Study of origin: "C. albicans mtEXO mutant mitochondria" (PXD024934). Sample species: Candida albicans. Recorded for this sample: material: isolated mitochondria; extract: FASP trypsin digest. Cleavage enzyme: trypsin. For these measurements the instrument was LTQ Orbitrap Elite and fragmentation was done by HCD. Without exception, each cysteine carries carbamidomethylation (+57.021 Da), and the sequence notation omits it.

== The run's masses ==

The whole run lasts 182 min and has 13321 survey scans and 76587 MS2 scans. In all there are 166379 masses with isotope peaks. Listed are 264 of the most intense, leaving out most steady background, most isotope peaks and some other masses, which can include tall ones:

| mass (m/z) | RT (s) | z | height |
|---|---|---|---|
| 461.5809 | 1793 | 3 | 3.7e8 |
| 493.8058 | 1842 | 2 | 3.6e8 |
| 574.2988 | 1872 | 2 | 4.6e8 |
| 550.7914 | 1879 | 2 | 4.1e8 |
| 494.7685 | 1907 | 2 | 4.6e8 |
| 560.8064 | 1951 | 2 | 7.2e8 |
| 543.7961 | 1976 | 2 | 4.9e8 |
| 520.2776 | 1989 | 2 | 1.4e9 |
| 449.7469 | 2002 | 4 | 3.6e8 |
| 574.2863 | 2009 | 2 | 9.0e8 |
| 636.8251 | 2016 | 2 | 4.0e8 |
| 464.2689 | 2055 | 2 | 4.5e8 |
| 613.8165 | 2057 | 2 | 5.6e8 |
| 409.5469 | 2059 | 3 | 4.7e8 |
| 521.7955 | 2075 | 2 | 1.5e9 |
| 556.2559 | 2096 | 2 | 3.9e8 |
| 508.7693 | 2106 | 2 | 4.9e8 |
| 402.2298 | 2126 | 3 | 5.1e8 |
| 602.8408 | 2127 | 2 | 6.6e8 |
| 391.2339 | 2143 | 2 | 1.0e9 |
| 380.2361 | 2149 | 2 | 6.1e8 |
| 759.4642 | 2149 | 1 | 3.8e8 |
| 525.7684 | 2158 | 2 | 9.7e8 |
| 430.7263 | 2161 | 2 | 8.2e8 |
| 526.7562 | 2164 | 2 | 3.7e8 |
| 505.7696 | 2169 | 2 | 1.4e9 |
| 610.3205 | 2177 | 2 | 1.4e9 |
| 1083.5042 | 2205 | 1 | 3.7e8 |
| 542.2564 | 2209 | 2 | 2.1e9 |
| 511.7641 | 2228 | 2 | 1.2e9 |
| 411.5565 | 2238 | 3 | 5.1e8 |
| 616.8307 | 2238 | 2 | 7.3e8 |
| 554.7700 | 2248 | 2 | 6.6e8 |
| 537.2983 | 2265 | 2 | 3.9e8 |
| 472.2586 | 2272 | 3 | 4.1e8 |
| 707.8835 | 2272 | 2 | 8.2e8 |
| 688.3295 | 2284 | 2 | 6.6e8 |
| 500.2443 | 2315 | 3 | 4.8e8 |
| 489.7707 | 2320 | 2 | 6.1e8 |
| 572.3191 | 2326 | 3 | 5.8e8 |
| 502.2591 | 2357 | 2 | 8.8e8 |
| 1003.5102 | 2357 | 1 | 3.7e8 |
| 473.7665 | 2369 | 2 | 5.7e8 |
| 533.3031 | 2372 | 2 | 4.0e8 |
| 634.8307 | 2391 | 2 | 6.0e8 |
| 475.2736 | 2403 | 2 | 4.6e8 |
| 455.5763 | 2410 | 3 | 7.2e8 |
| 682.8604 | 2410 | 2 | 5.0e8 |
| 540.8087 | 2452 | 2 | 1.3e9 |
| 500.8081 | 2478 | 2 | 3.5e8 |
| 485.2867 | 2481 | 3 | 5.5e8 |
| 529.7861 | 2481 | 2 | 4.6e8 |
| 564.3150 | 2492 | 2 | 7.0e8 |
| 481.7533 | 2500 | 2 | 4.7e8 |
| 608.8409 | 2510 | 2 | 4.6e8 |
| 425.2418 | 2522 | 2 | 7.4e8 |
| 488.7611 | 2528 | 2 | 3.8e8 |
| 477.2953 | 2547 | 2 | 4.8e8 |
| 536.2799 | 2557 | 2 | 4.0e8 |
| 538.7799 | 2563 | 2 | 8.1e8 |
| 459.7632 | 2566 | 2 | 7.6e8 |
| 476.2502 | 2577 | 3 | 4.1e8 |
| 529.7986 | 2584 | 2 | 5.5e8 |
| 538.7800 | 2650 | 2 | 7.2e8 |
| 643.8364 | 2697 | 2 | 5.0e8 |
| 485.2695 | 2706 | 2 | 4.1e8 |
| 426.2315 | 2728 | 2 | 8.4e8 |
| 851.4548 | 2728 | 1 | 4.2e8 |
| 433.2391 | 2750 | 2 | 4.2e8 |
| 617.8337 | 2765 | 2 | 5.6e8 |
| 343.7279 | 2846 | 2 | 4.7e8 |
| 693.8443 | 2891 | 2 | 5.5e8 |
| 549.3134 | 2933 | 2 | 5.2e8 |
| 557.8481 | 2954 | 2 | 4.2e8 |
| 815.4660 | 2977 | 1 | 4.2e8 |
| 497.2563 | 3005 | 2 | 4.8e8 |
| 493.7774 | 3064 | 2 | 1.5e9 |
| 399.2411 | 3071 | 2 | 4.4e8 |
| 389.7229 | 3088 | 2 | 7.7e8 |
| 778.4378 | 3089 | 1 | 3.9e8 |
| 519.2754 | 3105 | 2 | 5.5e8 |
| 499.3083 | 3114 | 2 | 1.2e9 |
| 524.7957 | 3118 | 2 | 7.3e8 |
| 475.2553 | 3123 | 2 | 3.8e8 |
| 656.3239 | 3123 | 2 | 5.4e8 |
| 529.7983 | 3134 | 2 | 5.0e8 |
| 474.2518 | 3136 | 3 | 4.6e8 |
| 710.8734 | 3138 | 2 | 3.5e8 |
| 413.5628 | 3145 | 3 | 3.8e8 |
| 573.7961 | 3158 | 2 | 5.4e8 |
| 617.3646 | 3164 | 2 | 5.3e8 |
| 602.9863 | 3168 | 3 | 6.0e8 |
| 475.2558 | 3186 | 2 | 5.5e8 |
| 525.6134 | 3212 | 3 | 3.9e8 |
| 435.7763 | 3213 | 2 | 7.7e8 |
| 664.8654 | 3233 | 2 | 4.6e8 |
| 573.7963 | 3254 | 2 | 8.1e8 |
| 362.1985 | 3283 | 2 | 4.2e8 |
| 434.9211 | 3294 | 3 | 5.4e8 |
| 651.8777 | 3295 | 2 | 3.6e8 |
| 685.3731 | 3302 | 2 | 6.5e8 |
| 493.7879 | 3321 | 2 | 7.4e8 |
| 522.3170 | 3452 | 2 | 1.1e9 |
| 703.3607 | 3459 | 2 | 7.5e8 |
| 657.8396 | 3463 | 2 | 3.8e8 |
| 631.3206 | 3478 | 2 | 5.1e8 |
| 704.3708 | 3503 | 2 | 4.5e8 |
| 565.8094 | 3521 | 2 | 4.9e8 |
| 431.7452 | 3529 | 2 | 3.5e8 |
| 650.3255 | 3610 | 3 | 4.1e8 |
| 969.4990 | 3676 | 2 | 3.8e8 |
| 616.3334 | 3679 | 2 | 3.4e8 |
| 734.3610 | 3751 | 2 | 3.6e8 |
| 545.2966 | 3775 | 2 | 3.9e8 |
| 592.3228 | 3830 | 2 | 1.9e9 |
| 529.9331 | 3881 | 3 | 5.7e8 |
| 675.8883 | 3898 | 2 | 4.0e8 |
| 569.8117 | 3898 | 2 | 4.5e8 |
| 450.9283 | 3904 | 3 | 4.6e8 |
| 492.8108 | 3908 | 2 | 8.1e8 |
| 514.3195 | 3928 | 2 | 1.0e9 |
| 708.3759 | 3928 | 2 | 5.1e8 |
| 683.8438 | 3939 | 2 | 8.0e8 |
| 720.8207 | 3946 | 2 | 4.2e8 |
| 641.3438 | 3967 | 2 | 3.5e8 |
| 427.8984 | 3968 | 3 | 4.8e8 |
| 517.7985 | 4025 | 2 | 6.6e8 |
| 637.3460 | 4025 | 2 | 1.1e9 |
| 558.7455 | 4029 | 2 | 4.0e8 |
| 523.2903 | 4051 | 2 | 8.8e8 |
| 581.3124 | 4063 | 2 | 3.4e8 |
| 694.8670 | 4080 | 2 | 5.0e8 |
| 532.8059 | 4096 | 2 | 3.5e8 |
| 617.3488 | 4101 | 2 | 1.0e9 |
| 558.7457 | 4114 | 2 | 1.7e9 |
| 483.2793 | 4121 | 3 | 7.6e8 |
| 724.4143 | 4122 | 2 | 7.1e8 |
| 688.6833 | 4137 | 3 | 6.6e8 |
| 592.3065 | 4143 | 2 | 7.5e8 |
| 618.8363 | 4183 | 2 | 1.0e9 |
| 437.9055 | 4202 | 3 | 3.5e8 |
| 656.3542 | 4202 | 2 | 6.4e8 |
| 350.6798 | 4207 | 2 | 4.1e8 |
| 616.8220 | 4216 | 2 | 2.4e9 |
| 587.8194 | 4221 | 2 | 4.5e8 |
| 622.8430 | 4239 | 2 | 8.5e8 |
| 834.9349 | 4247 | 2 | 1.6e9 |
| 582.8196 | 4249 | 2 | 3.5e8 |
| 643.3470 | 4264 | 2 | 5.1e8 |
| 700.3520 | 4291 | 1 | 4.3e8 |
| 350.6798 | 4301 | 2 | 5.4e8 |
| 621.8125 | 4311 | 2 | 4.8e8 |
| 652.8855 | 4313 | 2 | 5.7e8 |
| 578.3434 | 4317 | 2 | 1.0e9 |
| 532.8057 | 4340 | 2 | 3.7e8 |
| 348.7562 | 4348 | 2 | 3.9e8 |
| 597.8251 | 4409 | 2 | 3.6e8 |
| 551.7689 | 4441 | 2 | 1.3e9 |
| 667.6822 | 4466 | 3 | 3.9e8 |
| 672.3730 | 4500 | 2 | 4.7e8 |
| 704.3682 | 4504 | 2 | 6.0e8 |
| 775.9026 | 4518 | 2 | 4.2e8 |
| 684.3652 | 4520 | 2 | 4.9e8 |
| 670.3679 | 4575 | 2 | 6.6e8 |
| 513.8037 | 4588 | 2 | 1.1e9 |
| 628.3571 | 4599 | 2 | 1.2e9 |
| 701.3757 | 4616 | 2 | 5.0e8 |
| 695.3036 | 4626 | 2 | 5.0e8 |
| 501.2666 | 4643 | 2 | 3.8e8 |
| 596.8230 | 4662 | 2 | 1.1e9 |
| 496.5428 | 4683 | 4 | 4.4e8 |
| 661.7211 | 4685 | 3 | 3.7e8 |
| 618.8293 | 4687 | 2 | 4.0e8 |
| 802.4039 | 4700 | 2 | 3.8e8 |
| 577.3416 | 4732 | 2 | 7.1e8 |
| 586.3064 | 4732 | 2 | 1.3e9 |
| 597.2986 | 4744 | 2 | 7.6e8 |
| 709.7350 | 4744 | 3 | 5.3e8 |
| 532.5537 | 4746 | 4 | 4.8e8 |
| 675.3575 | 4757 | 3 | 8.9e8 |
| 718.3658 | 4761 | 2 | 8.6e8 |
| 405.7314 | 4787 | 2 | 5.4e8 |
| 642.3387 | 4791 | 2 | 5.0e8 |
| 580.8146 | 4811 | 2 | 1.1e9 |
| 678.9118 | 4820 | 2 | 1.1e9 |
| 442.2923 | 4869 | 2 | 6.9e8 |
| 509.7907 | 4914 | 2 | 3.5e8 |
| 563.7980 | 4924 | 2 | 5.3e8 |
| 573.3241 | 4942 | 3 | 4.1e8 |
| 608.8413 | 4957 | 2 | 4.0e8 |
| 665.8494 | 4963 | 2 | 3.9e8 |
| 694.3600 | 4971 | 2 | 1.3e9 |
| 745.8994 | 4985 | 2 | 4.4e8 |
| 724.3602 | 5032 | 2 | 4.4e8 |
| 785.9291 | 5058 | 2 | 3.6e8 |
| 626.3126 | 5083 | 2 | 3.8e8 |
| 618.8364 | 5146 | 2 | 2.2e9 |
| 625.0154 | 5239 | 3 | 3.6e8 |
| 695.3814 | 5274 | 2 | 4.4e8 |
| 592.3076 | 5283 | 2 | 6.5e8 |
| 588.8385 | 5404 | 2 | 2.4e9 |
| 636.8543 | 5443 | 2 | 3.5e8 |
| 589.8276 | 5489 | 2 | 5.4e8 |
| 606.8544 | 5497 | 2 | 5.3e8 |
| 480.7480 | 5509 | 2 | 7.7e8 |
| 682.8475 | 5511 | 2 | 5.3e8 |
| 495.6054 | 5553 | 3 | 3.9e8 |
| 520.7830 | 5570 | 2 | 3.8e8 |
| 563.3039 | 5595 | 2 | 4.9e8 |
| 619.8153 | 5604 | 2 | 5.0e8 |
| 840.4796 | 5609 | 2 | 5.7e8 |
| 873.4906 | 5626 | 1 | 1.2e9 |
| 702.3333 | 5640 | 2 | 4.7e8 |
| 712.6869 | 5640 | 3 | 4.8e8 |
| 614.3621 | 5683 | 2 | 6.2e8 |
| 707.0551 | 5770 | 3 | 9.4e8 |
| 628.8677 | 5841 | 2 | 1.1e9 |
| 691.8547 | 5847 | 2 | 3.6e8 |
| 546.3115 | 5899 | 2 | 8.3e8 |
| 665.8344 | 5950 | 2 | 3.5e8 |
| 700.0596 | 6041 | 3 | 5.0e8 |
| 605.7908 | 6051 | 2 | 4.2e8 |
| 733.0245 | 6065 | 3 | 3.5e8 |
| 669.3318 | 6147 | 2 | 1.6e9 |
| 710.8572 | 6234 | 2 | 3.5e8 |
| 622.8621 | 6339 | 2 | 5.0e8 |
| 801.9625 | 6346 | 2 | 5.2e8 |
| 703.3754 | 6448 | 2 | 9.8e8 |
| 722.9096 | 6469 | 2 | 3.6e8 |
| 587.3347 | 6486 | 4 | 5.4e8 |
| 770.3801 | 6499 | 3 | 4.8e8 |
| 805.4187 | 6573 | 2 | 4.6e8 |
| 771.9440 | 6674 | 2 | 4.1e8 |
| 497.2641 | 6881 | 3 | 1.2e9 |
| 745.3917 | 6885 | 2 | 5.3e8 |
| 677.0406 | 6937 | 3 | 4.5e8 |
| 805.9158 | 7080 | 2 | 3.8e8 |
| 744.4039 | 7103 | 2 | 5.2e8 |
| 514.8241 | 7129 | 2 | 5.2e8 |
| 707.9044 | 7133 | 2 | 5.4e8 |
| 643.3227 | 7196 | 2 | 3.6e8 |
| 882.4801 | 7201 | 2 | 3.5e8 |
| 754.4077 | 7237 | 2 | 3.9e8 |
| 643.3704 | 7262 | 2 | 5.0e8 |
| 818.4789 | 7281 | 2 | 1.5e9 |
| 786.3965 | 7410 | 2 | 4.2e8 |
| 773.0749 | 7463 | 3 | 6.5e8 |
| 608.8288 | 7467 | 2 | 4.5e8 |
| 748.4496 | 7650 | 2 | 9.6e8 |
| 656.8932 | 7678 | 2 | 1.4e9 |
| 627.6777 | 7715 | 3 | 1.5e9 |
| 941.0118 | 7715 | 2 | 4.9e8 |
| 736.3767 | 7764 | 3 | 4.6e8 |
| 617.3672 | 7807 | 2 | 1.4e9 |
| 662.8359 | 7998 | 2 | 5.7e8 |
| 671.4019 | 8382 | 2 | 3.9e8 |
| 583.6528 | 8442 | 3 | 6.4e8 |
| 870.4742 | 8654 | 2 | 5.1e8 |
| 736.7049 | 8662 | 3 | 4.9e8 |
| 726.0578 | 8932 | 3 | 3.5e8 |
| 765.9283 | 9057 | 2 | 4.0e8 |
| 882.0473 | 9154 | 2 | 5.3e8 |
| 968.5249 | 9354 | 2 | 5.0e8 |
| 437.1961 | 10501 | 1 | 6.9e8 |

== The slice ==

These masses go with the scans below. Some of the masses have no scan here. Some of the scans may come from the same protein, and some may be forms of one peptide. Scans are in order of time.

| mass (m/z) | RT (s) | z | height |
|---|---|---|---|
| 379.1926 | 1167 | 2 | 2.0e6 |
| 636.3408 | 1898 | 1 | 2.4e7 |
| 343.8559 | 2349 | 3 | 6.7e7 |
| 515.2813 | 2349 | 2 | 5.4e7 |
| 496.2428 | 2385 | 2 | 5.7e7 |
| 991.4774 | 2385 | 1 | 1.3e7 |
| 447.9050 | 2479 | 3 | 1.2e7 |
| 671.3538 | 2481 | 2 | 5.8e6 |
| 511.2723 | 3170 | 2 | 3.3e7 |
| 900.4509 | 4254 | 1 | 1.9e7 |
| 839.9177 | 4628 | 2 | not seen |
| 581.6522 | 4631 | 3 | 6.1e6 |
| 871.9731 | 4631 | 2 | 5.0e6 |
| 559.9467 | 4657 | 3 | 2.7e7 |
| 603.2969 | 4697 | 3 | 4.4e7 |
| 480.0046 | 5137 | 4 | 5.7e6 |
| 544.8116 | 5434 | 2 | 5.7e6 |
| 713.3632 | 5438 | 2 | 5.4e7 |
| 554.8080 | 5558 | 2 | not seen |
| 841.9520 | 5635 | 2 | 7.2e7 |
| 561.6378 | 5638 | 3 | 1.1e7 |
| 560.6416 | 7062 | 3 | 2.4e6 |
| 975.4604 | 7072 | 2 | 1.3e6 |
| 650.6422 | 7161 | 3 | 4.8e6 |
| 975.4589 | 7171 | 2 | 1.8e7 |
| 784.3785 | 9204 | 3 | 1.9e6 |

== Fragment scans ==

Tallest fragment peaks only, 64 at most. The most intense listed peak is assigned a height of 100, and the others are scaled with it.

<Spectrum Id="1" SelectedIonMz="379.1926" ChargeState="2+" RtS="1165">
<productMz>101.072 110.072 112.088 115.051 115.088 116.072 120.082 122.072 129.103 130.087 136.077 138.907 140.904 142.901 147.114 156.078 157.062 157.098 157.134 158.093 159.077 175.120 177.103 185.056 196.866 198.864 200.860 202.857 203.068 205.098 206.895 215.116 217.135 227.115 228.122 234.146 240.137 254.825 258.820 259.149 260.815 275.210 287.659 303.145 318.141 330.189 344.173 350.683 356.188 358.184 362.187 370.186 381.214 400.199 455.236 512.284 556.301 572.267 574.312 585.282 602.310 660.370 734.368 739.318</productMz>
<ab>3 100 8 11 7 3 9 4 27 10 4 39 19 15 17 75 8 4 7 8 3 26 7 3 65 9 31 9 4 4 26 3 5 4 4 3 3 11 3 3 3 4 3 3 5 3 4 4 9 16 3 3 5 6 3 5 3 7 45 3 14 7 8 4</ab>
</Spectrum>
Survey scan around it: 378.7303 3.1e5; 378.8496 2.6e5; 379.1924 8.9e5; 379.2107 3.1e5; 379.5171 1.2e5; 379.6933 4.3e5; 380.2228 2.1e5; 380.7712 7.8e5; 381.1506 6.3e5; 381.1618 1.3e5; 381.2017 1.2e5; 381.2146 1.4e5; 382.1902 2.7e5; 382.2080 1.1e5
Shortlist: {"GGSRPFH": 0.99}
Source protein: Mitochondrial import inner membrane translocase subunit TIM44 (TIM44, Q5A7M2)
Peak annotations: imm. H (110.072) | imm. R-NH3 (112.088) | b2+ (115.051) | imm. F (120.082) | y1+ (156.078) | b5++ (228.122) | y2+ (303.145) | a4+ (330.189) | y6++ (350.683) | b4+ (358.184) | prec-H2O++ (370.186) | y3+ (400.199) | b5+ (455.236) | y4+ (556.301) | a6+ (574.312) | b6-NH3+ (585.282) | b6+ (602.310)

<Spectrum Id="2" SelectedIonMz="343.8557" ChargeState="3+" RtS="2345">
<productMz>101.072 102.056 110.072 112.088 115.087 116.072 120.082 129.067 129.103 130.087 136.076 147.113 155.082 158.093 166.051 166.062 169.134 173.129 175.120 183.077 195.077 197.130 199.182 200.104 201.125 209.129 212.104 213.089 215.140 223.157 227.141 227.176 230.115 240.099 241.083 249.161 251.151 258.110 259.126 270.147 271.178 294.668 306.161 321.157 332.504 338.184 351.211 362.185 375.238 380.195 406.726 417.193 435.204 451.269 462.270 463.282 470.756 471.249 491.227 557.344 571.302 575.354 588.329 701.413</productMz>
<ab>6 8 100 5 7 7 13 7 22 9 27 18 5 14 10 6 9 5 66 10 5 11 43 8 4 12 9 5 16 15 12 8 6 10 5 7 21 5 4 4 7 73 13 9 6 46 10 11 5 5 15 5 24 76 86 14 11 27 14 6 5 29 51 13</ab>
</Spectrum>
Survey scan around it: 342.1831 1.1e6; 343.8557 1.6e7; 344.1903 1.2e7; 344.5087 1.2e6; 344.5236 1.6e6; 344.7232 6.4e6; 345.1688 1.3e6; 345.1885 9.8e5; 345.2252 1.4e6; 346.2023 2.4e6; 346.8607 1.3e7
Shortlist: {"AQEIHLYR": 0.99}
Source protein: Mitochondrial import inner membrane translocase subunit TIM44 (TIM44, Q5A7M2)
Peak annotations: imm. Q (101.072) | imm. E (102.056) | imm. H (110.072) | imm. R-NH3 (112.088) | imm. Y (136.076) | y1-NH3+ (158.093) | y1+ (175.120) | b2-NH3+ (183.077) | b2+ (200.104) | int IH-CO (223.157) | int QE-CO (230.115) | int QE-H2O (240.099) | int IH (251.151) | int QE (258.110) | y4++ (294.668) | y2-NH3+ (321.157) | y2+ (338.184) | y5++ (351.211) | int EIH-H2O (362.185) | int EIH (380.195) | y6-H2O++ (406.726) | y3+ (451.269) | y7-H2O++ (470.756) | y7-NH3++ (471.249) | y4-NH3+ (571.302) | y4+ (588.329) | y5+ (701.413)

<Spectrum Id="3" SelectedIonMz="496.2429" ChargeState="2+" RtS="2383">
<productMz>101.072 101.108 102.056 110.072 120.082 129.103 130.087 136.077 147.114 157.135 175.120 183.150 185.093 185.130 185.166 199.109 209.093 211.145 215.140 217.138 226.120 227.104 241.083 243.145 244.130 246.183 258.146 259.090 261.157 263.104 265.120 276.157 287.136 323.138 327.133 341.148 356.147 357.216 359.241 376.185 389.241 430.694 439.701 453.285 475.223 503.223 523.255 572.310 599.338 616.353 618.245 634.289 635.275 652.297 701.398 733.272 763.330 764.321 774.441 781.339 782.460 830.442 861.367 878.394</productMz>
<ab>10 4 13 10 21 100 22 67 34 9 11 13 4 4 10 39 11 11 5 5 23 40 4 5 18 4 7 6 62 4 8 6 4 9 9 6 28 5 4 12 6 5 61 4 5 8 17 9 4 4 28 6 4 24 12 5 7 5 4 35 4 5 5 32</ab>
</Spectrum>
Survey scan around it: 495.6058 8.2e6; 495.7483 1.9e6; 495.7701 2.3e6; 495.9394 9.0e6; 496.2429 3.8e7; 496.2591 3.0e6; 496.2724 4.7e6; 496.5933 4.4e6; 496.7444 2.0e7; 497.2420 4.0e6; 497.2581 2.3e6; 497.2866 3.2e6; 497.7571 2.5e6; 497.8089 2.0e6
Shortlist: {"IPEEFDNK": 0.99}
Source protein: Mitochondrial import inner membrane translocase subunit TIM44 (TIM44, Q5A7M2)
Peak annotations: imm. K (101.108) | imm. E (102.056) | imm. F (120.082) | y1-H2O+ (129.103) | y1-NH3+ (130.087) | y1+ (147.114) | a2+ (183.150) | int PE-CO (199.109) | int PE-H2O (209.093) | b2+ (211.145) | int PE (227.104) | y2-H2O+ (243.145) | y2-NH3+ (244.130) | y2+ (261.157) | int FD (263.104) | int PEE (356.147) | y3+ (376.185) | y7-H2O++ (430.694) | y7++ (439.701) | y4+ (523.255) | int PEEFD (618.245) | y5-H2O+ (634.289) | y5-NH3+ (635.275) | y5+ (652.297) | y6-H2O+ (763.330) | y6-NH3+ (764.321) | y6+ (781.339) | y7-NH3+ (861.367) | y7+ (878.394)

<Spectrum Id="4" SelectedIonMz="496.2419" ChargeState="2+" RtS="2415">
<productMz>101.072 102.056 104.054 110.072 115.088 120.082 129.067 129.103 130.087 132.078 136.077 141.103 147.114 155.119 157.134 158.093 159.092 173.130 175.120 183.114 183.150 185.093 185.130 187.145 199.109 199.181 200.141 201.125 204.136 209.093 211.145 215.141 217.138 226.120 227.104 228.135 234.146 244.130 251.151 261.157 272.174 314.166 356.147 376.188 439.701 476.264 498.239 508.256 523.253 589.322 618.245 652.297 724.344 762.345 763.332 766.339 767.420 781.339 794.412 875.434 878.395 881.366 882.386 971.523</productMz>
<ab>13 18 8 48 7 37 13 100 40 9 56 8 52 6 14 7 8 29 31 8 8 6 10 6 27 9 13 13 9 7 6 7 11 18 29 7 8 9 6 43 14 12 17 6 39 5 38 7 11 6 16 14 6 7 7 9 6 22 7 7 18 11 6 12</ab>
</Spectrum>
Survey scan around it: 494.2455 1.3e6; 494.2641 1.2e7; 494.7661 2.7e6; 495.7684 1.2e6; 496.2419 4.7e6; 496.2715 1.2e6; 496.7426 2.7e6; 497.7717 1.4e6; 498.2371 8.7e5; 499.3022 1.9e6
Same precursor as scan 3. Recurring here: that scan's y1+, y2+, y3+, y4+, y5+, y6+, y7+ and y7++.
Shortlist: {"IPEEFDNK": 0.99}
Source protein: Mitochondrial import inner membrane translocase subunit TIM44 (TIM44, Q5A7M2)
Peak annotations: imm. E (102.056) | imm. F (120.082) | y1-H2O+ (129.103) | y1-NH3+ (130.087) | y1+ (147.114) | a2+ (183.150) | b2+ (211.145) | y2-NH3+ (244.130) | y2+ (261.157) | int PEE (356.147) | y3+ (376.188) | y7++ (439.701) | y4+ (523.253) | int PEEFD (618.245) | y5+ (652.297) | y6-H2O+ (763.332) | y6+ (781.339) | y7+ (878.395)

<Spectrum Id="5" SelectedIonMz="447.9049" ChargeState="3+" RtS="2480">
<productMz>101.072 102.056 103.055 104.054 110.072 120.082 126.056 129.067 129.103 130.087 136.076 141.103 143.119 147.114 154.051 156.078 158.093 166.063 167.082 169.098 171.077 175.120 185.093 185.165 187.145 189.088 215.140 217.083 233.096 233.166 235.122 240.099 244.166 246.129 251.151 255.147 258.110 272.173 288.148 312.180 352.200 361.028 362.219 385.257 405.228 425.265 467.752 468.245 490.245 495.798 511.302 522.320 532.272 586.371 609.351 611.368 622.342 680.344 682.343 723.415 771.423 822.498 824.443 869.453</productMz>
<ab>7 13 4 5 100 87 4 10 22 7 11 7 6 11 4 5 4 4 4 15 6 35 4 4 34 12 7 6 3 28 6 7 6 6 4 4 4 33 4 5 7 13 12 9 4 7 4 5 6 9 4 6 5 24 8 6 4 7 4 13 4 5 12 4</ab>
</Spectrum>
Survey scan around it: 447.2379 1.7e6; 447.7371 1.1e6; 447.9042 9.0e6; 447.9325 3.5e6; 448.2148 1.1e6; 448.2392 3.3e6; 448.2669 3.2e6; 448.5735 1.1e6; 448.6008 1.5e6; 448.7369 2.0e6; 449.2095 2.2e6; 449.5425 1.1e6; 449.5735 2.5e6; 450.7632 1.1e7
Shortlist: {"FIEQTNSHLPR": 0.99}
Source protein: Fatty acid synthase subunit beta (FAS1, P34731)
Peak annotations: imm. Q (101.072) | imm. E (102.056) | imm. H (110.072) | imm. F (120.082) | y1-NH3+ (158.093) | y1+ (175.120) | a2+ (233.166) | int EQ-H2O (240.099) | int HL (251.151) | y2-NH3+ (255.147) | int EQ (258.110) | y2+ (272.173) | y3+ (385.257) | y8-H2O++ (467.752) | y8-NH3++ (468.245) | y4+ (522.320) | y9-H2O++ (532.272) | y5+ (609.351) | y7+ (824.443)

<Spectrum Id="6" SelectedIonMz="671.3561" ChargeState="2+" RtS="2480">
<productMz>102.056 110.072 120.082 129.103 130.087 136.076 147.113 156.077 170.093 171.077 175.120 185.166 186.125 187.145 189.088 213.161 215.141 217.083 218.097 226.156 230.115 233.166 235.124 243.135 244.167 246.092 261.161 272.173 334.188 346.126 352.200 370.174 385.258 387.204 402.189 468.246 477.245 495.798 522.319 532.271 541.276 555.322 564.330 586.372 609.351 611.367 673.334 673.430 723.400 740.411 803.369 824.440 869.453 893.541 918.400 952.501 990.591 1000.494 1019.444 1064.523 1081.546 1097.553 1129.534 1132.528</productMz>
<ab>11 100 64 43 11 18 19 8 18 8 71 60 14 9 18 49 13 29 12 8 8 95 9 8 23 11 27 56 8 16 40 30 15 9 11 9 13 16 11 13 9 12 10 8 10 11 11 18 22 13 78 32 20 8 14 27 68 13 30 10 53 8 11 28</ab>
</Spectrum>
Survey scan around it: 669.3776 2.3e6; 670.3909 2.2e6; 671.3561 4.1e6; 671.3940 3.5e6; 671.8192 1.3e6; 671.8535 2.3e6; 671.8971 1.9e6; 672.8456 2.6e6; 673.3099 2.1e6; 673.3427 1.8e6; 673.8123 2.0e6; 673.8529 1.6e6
Same neutral mass as scan 5, in a different charge state and at about the same time. Shared peaks include scan 5's y1+, y2+, y3+, y4+, y5+ and y7+.
Shortlist: {"FIEQTNSHLPR": 0.90}
Source protein: Fatty acid synthase subunit beta (FAS1, P34731)
Peak annotations: imm. E (102.056) | imm. H (110.072) | imm. F (120.082) | y1+ (175.120) | int IE-CO (215.141) | int QT (230.115) | a2+ (233.166) | int IE (243.135) | b2+ (261.161) | y2+ (272.173) | y3+ (385.258) | y8-NH3++ (468.246) | y4+ (522.319) | y9-H2O++ (532.271) | y9++ (541.276) | y5+ (609.351) | y6+ (723.400) | b7-NH3+ (803.369) | y7+ (824.440) | y8+ (952.501) | y9-NH3+ (1064.523) | y9+ (1081.546)

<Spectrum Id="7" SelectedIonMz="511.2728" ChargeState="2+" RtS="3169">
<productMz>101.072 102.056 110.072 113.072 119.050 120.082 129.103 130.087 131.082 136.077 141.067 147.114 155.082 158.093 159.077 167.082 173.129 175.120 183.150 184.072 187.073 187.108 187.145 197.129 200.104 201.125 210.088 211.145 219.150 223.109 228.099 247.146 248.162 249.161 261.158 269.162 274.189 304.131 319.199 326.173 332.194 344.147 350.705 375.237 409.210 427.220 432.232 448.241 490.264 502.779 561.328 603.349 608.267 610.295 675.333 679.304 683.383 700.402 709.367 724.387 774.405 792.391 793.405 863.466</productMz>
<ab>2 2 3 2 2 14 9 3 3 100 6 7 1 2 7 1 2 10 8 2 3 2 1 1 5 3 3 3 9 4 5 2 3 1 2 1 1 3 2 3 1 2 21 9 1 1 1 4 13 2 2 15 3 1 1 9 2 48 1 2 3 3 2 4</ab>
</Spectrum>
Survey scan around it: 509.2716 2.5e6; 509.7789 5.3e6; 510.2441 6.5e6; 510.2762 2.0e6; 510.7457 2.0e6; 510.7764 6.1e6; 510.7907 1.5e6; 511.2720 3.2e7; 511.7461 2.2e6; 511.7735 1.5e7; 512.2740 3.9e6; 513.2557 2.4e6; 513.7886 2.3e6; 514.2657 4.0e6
Shortlist: {"FVVDEVANK selected as M+1": 0.70}
Source protein: Fatty acid synthase subunit beta (FAS1, P34731), if the peptide is right
Peak annotations: imm. E (102.056) | imm. F (120.082) | y1-H2O+ (129.103) | y1-NH3+ (130.087) | y1+ (147.114) | a2+ (219.150) | b2+ (247.146) | y2+ (261.158) | y3+ (332.194) | y6+ (675.333) | y7+ (774.405)

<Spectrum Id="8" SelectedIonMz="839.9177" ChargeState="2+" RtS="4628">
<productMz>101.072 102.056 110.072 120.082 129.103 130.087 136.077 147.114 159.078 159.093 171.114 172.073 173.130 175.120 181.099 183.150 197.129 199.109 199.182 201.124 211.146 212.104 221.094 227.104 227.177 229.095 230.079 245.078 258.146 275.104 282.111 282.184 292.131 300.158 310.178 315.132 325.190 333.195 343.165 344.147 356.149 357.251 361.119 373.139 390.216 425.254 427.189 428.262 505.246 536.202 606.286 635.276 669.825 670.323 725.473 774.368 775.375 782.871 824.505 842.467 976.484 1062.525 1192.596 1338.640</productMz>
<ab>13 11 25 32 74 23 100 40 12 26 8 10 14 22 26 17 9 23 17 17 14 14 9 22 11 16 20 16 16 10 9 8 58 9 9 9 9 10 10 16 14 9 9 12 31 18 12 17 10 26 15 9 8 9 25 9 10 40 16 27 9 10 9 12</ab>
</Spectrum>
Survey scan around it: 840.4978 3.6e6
Shortlist: {"IPEEFDNKVTDGWK selected as M+1": 0.99}
Source protein: Mitochondrial import inner membrane translocase subunit TIM44 (TIM44, Q5A7M2)
Peak annotations: imm. E (102.056) | imm. F (120.082) | y1-H2O+ (129.103) | y1-NH3+ (130.087) | y1+ (147.114) | imm. W (159.093) | a2+ (183.150) | b2+ (211.146) | y2+ (333.195) | int PEE (356.149) | y3+ (390.216) | y4+ (505.246) | y5+ (606.286) | y11++ (669.825) | y11++ isotope (670.323) | y13++ (782.871) | y9+ (1062.525) | y11+ (1338.640)

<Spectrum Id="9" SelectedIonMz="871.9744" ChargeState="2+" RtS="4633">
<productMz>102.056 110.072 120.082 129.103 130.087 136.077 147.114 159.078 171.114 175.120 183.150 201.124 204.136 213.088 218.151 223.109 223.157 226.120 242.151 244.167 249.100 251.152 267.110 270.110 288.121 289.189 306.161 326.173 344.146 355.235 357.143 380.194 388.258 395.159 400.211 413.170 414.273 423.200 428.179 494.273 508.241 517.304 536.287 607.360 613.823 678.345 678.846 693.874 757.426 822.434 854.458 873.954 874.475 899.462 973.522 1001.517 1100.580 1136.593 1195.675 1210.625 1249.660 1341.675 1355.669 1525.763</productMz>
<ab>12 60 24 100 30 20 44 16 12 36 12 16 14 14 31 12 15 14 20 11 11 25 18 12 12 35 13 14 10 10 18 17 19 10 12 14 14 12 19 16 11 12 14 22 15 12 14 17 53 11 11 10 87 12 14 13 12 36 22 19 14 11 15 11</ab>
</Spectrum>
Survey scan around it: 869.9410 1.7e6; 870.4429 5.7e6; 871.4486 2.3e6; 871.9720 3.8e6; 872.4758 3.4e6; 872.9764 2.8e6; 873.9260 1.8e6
Shortlist: {"VKEHLYEIVDEVAAK": 0.99}
Source protein: Fatty acid synthase subunit beta (FAS1, P34731)
Peak annotations: imm. E (102.056) | imm. H (110.072) | y1-H2O+ (129.103) | y1-NH3+ (130.087) | imm. Y (136.077) | y1+ (147.114) | y2-NH3+ (201.124) | y2+ (218.151) | int VAA (242.151) | y3+ (289.189) | int VDE (344.146) | int EHL (380.194) | y4+ (388.258) | b4+ (494.273) | y5+ (517.304) | b5+ (607.360) | b10++ (613.823) | b11++ (678.345) | b11++ isotope (678.846) | y12++ (693.874) | y14++ (822.434) | b7+ (899.462) | y9+ (973.522) | y10+ (1136.593) | y11+ (1249.660) | b11+ (1355.669) | b13+ (1525.763)

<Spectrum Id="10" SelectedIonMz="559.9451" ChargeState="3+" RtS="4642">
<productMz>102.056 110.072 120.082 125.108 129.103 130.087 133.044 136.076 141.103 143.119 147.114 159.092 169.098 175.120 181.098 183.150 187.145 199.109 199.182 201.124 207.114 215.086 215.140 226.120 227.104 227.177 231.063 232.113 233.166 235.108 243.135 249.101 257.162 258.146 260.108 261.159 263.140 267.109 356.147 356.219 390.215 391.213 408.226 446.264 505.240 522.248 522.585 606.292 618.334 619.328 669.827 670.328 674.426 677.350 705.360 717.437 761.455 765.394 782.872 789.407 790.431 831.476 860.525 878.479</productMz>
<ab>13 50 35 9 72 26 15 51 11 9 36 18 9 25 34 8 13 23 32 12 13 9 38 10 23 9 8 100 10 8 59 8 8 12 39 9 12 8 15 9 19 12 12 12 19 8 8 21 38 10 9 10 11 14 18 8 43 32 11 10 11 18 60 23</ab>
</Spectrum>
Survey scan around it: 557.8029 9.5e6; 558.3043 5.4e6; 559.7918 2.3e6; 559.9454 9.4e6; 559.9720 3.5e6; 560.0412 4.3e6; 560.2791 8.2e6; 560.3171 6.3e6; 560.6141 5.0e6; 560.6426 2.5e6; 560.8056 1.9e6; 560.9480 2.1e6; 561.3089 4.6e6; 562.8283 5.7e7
Shortlist: {"IPEEFDNKVTDGWK": 0.99}
Source protein: Mitochondrial import inner membrane translocase subunit TIM44 (TIM44, Q5A7M2)
Peak annotations: imm. E (102.056) | imm. F (120.082) | y1-H2O+ (129.103) | y1-NH3+ (130.087) | y1+ (147.114) | imm. W (159.092) | a2+ (183.150) | y3+ (390.215) | y7-H2O++ (408.226) | y4+ (505.240) | y13+++ (522.248) | y13+++ isotope (522.585) | y5+ (606.292) | y11++ (669.827) | y11++ isotope (670.328) | y6+ (705.360) | y13++ (782.872)

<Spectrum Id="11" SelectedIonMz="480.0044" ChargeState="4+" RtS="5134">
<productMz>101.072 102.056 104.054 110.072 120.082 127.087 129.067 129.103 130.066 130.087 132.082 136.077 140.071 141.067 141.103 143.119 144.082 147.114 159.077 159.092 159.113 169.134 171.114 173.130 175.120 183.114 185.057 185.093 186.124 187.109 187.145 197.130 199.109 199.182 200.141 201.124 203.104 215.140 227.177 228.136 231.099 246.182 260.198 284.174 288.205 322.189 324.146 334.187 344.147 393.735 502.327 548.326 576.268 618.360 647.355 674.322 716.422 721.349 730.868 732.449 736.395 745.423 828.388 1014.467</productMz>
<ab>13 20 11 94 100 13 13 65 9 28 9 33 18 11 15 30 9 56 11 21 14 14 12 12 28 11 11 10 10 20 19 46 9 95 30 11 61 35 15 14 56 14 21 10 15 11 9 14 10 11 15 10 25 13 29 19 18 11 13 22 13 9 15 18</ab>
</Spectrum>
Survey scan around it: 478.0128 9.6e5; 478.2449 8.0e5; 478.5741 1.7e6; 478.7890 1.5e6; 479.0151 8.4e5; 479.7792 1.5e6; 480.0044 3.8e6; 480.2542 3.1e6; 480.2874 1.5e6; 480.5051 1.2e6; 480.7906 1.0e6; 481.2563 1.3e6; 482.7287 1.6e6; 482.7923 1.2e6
Shortlist: {"LITELPVHWEEATNHK": 0.99}
Source protein: Fatty acid synthase subunit beta (FAS1, P34731)
Peak annotations: imm. E (102.056) | imm. H (110.072) | y1-H2O+ (129.103) | y1-NH3+ (130.087) | y1+ (147.114) | imm. W (159.092) | a2+ (199.182) | b2+ (227.177) | y2+ (284.174) | int PVH (334.187) | y9++ (576.268) | y11++ (674.322) | y12++ (730.868) | y7+ (828.388) | y8+ (1014.467)

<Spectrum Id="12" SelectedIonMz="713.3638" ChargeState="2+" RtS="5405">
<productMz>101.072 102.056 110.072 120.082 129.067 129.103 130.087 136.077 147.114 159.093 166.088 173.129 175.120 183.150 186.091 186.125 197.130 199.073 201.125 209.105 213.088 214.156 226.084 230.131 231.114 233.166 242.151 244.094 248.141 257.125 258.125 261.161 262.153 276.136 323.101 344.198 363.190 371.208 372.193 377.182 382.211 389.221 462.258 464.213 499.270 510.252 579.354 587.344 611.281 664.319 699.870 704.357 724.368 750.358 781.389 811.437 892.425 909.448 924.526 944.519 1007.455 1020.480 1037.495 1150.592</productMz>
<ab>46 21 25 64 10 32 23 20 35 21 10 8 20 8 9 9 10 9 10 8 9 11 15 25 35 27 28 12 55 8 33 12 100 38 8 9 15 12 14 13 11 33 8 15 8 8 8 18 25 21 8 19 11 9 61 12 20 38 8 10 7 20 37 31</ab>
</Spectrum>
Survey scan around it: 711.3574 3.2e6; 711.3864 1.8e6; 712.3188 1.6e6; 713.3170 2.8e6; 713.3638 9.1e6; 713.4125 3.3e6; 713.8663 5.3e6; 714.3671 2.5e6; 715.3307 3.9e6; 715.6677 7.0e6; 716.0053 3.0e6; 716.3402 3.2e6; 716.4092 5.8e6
Shortlist: {"QFIQQGLFSDSR": 0.99}
Source protein: Mitochondrial import inner membrane translocase subunit TIM44 (TIM44, Q5A7M2)
Peak annotations: a1+ (101.072) | imm. F (120.082) | y1+ (175.120) | int IQ-CO (214.156) | int FI-CO (233.166) | int IQ (242.151) | a2+ (248.141) | int QQ (257.125) | b2-H2O+ (258.125) | int FI (261.161) | y2+ (262.153) | b2+ (276.136) | b3-H2O+ (371.208) | b3-NH3+ (372.193) | y3+ (377.182) | b3+ (389.221) | y4+ (464.213) | b4-H2O+ (499.270) | y9-H2O++ (510.252) | y5+ (611.281) | prec-H2O++ (704.357) | y6+ (724.368) | y7+ (781.389) | y8-NH3+ (892.425) | y8+ (909.448) | y9-NH3+ (1020.480) | y10+ (1150.592)

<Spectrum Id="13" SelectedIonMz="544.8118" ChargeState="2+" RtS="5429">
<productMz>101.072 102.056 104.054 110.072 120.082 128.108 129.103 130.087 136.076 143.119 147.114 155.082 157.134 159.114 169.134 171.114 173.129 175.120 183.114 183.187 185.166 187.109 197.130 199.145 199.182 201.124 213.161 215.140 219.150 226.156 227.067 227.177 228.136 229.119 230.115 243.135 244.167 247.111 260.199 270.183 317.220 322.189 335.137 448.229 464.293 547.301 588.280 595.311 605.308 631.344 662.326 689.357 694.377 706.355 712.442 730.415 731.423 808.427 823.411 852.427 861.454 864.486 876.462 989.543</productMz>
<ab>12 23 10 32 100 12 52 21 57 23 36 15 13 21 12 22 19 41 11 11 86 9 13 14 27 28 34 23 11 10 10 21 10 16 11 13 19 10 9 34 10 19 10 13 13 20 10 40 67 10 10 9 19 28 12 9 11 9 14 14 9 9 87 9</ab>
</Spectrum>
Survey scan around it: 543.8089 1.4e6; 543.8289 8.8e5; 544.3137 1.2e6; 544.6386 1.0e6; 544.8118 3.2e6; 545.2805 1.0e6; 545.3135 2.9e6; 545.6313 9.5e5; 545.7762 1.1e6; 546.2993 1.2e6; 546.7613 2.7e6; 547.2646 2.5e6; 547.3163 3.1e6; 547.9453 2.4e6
Shortlist: {"VLGLTPGEFR": 0.99}
Source protein: Fatty acid synthase subunit beta (FAS1, P34731)
Peak annotations: imm. E (102.056) | imm. F (120.082) | y1+ (175.120) | a2+ (185.166) | b2+ (213.161) | b3+ (270.183) | y2+ (322.189) | y5-NH3+ (588.280) | y5+ (605.308) | y6+ (706.355) | y8+ (876.462) | y9+ (989.543)

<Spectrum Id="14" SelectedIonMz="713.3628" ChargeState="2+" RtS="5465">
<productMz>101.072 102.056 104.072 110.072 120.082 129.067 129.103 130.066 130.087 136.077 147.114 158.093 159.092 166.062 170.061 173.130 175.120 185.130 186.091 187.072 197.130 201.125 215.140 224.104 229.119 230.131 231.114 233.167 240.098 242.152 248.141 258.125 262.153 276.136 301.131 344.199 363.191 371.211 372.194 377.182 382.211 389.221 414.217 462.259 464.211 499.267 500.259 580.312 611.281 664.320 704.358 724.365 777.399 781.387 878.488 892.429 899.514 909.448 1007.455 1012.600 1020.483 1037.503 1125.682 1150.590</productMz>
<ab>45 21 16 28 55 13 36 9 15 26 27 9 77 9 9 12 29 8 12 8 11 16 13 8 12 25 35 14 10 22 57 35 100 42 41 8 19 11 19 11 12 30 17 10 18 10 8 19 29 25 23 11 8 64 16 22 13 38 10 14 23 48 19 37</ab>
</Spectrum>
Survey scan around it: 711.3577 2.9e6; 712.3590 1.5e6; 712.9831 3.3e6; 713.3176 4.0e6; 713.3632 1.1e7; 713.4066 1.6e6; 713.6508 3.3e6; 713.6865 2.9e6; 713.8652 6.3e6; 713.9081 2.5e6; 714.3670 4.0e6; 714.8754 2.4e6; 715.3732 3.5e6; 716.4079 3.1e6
Same precursor as scan 12. Shared peaks include that scan's y2+, y3+, y4+, y5+, y6+, y7+, y8+ and y10+.
Shortlist: {"QFIQQGLFSDSR": 0.99}
Source protein: Mitochondrial import inner membrane translocase subunit TIM44 (TIM44, Q5A7M2)
Peak annotations: a1+ (101.072) | imm. F (120.082) | y1-NH3+ (158.093) | y1+ (175.120) | int IQ (242.152) | a2+ (248.141) | b2-H2O+ (258.125) | y2+ (262.153) | b2+ (276.136) | b3-H2O+ (371.211) | b3-NH3+ (372.194) | y3+ (377.182) | b3+ (389.221) | y4+ (464.211) | b4-H2O+ (499.267) | y5+ (611.281) | prec-H2O++ (704.358) | y6+ (724.365) | y7+ (781.387) | y8-NH3+ (892.429) | y8+ (909.448) | y9-NH3+ (1020.483) | y9+ (1037.503) | y10+ (1150.590)

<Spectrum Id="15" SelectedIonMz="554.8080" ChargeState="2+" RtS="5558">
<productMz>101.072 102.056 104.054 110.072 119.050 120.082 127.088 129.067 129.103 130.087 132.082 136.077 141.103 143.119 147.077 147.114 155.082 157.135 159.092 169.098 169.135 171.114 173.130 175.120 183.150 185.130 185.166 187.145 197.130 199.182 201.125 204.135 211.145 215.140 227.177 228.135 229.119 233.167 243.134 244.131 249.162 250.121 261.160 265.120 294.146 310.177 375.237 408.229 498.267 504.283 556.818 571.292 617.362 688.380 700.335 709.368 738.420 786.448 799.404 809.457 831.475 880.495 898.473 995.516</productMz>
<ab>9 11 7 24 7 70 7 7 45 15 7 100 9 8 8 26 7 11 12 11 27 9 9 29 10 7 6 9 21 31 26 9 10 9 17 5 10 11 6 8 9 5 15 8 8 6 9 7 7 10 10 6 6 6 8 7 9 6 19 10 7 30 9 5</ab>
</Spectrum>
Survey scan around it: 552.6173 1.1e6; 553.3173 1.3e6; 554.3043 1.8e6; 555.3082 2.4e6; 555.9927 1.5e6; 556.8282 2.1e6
Shortlist: {"IPVVEYFGGK": 0.99}
Source protein: Fatty acid synthase subunit beta (FAS1, P34731)
Peak annotations: imm. E (102.056) | imm. F (120.082) | y1-H2O+ (129.103) | y1-NH3+ (130.087) | imm. Y (136.077) | y1+ (147.114) | a2+ (183.150) | y2+ (204.135) | b2+ (211.145) | y3-NH3+ (244.131) | y3+ (261.160) | y4+ (408.229) | y9++ (498.267) | y5+ (571.292) | y6+ (700.335) | y7+ (799.404) | y8+ (898.473)
Likely interfering peptide: LLAASYLISR [z=2] - y1+ (175.120) | b2+ (227.177) | y3+ (375.237) | y6+ (738.420) | y7+ (809.457) | y8+ (880.495)

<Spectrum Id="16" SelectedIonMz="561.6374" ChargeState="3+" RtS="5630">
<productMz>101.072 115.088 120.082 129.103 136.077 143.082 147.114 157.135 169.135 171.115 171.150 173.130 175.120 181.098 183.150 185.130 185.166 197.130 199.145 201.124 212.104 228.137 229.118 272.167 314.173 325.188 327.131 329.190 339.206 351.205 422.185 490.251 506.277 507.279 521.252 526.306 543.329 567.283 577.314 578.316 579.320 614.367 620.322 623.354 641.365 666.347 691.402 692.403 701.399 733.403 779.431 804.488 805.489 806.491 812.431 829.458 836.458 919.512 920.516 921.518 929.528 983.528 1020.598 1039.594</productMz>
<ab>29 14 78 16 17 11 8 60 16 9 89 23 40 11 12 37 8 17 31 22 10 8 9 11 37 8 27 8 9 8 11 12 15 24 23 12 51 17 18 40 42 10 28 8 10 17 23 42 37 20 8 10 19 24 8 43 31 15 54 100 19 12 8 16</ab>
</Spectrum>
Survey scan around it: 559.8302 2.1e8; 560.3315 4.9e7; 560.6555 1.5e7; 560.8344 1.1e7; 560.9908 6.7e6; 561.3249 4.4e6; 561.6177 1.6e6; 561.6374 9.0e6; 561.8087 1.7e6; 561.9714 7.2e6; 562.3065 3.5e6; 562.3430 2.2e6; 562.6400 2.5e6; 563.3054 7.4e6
Shortlist: {"SLQPNDVPVIVVSCR": 0.90}
Source protein: Mitochondrial import inner membrane translocase subunit TIM44 (TIM44, Q5A7M2)
Peak annotations: imm. Q (101.072) | a2+ (173.130) | y1+ (175.120) | b2+ (201.124) | y3+ (422.185) | y4+ (521.252) | y5+ (620.322) | y6+ (733.403) | y8+ (929.528)
Likely interfering peptide: AILGATNPLQSAPGTIR [z=3] - b2+ (185.130) | y5+ (543.329) | y6+ (614.367) | b7+ (641.365) | y7+ (701.399) | y8+ (829.458) | y10+ (1039.594)

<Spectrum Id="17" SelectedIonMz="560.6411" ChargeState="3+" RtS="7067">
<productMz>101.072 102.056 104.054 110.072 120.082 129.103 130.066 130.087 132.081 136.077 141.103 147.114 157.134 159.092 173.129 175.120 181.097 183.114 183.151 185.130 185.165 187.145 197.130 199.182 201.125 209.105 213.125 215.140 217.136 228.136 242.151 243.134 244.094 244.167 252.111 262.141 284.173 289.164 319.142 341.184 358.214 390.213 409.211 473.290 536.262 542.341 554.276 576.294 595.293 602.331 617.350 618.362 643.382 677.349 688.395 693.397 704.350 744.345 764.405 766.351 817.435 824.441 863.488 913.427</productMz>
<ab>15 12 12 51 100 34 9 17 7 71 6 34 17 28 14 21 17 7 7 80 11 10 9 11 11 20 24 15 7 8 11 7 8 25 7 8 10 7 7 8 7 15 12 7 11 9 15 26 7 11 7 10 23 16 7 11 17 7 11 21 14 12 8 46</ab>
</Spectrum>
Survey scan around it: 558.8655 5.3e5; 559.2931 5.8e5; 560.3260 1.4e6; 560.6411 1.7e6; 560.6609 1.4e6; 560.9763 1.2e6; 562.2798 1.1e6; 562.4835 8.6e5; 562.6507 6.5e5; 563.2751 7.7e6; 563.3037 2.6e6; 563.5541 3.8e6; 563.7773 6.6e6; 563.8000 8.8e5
Shortlist: {"AHPTFPIVLQWTGGR": 0.99}
Source protein: Fatty acid synthase subunit beta (FAS1, P34731)
Peak annotations: imm. Q (101.072) | imm. H (110.072) | imm. F (120.082) | imm. W (159.092) | y1+ (175.120) | b2+ (209.105) | y3+ (289.164) | y4+ (390.213) | b5-H2O+ (536.262) | b5+ (554.276) | y5+ (576.294) | y6+ (704.350) | y7+ (817.435) | b8+ (863.488)
Likely interfering peptide: LLHESLMLVTALNPK [z=3] - y1+ (147.114) | y2+ (244.167) | y3+ (358.214) | y6+ (643.382) | b6+ (693.397) | b7+ (824.441)

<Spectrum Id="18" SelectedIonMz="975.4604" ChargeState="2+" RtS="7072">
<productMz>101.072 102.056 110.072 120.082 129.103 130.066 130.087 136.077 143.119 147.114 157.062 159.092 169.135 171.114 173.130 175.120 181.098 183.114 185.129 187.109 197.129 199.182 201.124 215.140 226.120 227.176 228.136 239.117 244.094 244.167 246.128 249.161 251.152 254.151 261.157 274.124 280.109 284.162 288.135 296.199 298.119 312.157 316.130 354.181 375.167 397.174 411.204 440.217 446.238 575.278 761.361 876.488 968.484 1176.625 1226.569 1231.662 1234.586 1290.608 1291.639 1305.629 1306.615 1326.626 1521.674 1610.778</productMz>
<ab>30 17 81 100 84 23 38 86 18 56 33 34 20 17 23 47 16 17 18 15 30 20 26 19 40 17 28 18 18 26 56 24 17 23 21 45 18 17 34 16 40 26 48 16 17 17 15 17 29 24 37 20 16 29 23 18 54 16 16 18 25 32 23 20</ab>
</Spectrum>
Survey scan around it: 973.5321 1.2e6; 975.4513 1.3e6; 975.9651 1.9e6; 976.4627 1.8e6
Shortlist: {"EWLSEAPYNVWEANNK": 0.99}
Source protein: Mitochondrial import inner membrane translocase subunit TIM44 (TIM44, Q5A7M2)
Peak annotations: a1+ (102.056) | y1-H2O+ (129.103) | y1-NH3+ (130.087) | imm. Y (136.077) | y1+ (147.114) | imm. W (159.092) | y2+ (261.157) | a2+ (288.135) | b2-H2O+ (298.119) | b2+ (316.130) | int PYN (375.167) | b3-H2O+ (411.204) | y4+ (446.238) | y5+ (575.278) | y6+ (761.361) | y10+ (1234.586) | y11+ (1305.629)

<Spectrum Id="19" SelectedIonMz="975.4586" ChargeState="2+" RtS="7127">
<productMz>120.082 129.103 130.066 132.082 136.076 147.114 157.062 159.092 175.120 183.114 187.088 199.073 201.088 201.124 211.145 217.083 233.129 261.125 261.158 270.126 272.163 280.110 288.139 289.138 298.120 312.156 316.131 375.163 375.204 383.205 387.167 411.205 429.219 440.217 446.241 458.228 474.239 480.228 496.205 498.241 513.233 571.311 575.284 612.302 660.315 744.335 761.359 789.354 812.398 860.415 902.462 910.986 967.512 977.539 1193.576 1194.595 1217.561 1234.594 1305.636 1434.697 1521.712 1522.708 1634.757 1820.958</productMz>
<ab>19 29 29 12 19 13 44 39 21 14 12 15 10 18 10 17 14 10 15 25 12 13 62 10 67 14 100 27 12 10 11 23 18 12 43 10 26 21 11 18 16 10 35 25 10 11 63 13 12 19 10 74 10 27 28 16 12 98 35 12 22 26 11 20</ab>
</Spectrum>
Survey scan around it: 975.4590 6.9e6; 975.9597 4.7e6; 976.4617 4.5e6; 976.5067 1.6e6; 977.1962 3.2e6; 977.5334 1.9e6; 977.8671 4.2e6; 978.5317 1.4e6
Same precursor as scan 18. Recurring here: that scan's b2+, y1+, y2+, y4+, y5+, y6+, y10+ and y11+.
Shortlist: {"EWLSEAPYNVWEANNK": 0.99}
Source protein: Mitochondrial import inner membrane translocase subunit TIM44 (TIM44, Q5A7M2)
Peak annotations: y1-H2O+ (129.103) | imm. Y (136.076) | y1+ (147.114) | imm. W (159.092) | int LS-H2O (183.114) | int SE-H2O (199.073) | int EA (201.088) | int LS (201.124) | int SE (217.083) | int PY-CO (233.129) | int PY (261.125) | y2+ (261.158) | a2+ (288.139) | b2-H2O+ (298.120) | b2+ (316.131) | y3+ (375.204) | int WEA (387.167) | b3-H2O+ (411.205) | b3+ (429.219) | y4+ (446.241) | int PYNV (474.239) | b4-H2O+ (498.241) | y5+ (575.284) | y6-NH3+ (744.335) | y6+ (761.359) | y10-NH3+ (1217.561) | y10+ (1234.594) | y11+ (1305.636) | y12+ (1434.697) | y13+ (1521.712) | y13+ isotope (1522.708)

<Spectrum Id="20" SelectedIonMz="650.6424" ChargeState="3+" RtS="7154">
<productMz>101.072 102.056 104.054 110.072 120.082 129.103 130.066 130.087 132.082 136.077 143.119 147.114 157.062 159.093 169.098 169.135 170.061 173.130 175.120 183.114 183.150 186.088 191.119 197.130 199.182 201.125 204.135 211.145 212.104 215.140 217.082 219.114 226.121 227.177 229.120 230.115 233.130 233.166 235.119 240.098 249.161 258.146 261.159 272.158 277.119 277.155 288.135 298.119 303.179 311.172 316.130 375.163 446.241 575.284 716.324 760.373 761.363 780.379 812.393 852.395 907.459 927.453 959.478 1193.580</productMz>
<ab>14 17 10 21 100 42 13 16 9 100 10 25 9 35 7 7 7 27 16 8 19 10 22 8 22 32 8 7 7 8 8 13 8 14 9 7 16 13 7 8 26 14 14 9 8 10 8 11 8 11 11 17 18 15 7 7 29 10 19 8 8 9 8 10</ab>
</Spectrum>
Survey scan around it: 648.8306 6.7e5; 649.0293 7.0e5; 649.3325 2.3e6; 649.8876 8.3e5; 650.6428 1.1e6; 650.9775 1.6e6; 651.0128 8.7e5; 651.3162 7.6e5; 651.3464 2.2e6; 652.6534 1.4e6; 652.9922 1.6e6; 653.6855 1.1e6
Same neutral mass as scan 18, at another charge. Shared peaks include scan 18's b2+, y1+, y2+, y4+, y5+ and y6+.
Shortlist: {"EWLSEAPYNVWEANNK": 0.90}
Source protein: Mitochondrial import inner membrane translocase subunit TIM44 (TIM44, Q5A7M2)
Peak annotations: a1+ (102.056) | y1-H2O+ (129.103) | y1-NH3+ (130.087) | imm. Y (136.077) | y1+ (147.114) | imm. W (159.093) | y2+ (261.159) | a2+ (288.135) | b2-H2O+ (298.119) | b2+ (316.130) | y4+ (446.241) | y5+ (575.284) | b6+ (716.324) | y6+ (761.363)

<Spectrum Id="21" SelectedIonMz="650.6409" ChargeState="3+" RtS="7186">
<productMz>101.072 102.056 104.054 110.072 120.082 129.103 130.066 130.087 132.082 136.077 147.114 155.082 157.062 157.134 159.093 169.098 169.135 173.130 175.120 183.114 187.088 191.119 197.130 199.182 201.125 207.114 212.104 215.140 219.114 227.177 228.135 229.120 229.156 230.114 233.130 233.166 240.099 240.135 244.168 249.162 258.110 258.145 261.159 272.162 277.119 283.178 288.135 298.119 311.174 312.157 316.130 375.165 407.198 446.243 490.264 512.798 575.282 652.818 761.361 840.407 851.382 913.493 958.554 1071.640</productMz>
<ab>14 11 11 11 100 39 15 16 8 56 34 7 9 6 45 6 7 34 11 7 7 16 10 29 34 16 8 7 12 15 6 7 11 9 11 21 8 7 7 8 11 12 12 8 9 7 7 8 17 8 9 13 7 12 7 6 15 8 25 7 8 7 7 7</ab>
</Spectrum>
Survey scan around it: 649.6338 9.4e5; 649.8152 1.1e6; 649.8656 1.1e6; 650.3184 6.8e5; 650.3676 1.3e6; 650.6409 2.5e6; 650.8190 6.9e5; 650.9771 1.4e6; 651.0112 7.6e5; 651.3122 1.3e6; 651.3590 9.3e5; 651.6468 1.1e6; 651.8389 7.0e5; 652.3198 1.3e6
The same neutral mass as scan 19, in a different charge state. Recurring here: scan 19's b2+, y1+, y2+, y4+, y5+ and y6+.
Shortlist: {"EWLSEAPYNVWEANNK": 0.90}
Source protein: Mitochondrial import inner membrane translocase subunit TIM44 (TIM44, Q5A7M2)
Peak annotations: a1+ (102.056) | y1-H2O+ (129.103) | y1-NH3+ (130.087) | imm. Y (136.077) | y1+ (147.114) | imm. W (159.093) | y2+ (261.159) | a2+ (288.135) | b2-H2O+ (298.119) | b2+ (316.130) | y4+ (446.243) | y5+ (575.282) | y6+ (761.361)

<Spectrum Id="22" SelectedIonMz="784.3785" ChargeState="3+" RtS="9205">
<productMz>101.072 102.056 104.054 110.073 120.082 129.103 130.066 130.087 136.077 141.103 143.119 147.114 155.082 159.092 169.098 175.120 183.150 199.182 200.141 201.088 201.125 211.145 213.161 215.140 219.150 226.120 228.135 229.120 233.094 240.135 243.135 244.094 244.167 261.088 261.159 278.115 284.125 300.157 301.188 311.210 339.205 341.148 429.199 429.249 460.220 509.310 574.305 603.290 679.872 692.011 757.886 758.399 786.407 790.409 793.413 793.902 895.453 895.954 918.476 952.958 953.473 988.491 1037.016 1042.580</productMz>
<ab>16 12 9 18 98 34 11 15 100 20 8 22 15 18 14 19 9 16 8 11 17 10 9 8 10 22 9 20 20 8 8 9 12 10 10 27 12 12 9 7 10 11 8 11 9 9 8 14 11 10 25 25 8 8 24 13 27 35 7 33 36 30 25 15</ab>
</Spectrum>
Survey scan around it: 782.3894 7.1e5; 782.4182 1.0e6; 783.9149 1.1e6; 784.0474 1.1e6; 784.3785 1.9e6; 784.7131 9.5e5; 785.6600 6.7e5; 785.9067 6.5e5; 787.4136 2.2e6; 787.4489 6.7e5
Shortlist: {"YNPADGFAPILEIMEDRNER selected as M+1": 0.90}
Source protein: Fatty acid synthase subunit beta (FAS1, P34731)
Peak annotations: imm. E (102.056) | imm. M (104.054) | imm. F (120.082) | imm. Y (136.077) | y1+ (175.120) | int ADG (244.094) | b2-NH3+ (261.088) | b2+ (278.115) | int PAD (284.125) | int PADG (341.148) | int FAPI (429.249) | y4+ (574.305) | y12++ (757.886) | y13++ (793.413) | y15++ (895.453) | y15++ isotope (895.954) | y16++ (952.958) | y17++ (988.491) | y18++ (1037.016)

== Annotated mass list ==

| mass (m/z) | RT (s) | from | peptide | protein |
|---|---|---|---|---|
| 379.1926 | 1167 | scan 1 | GGSRPFH | TIM44 |
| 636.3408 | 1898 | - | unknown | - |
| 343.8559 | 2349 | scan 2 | AQEIHLYR | TIM44 |
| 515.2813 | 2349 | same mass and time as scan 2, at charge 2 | AQEIHLYR | TIM44 |
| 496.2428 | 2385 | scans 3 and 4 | IPEEFDNK | TIM44 |
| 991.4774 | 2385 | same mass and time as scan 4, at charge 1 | IPEEFDNK | TIM44 |
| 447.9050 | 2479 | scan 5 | FIEQTNSHLPR | FAS1 |
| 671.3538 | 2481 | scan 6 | FIEQTNSHLPR | FAS1 |
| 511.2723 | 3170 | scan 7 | FVVDEVANK selected as M+1 (uncertain) | FAS1, if the peptide is right |
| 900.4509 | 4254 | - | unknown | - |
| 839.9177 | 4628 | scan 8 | IPEEFDNKVTDGWK selected as M+1 | TIM44 |
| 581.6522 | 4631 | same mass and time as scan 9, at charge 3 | VKEHLYEIVDEVAAK | FAS1 |
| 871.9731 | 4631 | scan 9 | VKEHLYEIVDEVAAK | FAS1 |
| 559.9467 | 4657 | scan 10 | IPEEFDNKVTDGWK | TIM44 |
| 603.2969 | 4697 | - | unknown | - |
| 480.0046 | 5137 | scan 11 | LITELPVHWEEATNHK | FAS1 |
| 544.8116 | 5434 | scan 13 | VLGLTPGEFR | FAS1 |
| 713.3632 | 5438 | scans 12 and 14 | QFIQQGLFSDSR | TIM44 |
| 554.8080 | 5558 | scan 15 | IPVVEYFGGK | FAS1 |
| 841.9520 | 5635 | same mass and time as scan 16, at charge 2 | SLQPNDVPVIVVSCR | TIM44 |
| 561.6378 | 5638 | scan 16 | SLQPNDVPVIVVSCR | TIM44 |
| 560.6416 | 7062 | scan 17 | AHPTFPIVLQWTGGR | FAS1 |
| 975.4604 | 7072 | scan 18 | EWLSEAPYNVWEANNK | TIM44 |
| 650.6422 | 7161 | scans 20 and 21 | EWLSEAPYNVWEANNK | TIM44 |
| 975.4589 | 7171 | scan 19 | EWLSEAPYNVWEANNK | TIM44 |
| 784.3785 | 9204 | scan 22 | YNPADGFAPILEIMEDRNER selected as M+1 | FAS1 |

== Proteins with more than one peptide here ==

- Scans 1, 2, 3, 4, 8, 10, 12, 14, 16, 18, 19, 20 and 21: 7 peptides of Mitochondrial import inner membrane translocase subunit TIM44 (TIM44, Q5A7M2). These scans cover residues 308-335, 349-371, 398-411 and 418-424 of its 424 residues.
- Scans 5, 6, 9, 11, 13, 15, 17 and 22: 7 peptides of Fatty acid synthase subunit beta (FAS1, P34731). These scans cover residues 242-251, 339-349, 467-482, 709-723, 1085-1094, 1226-1245 and 1924-1938 of its 2037 residues. Scan 7 may belong here too.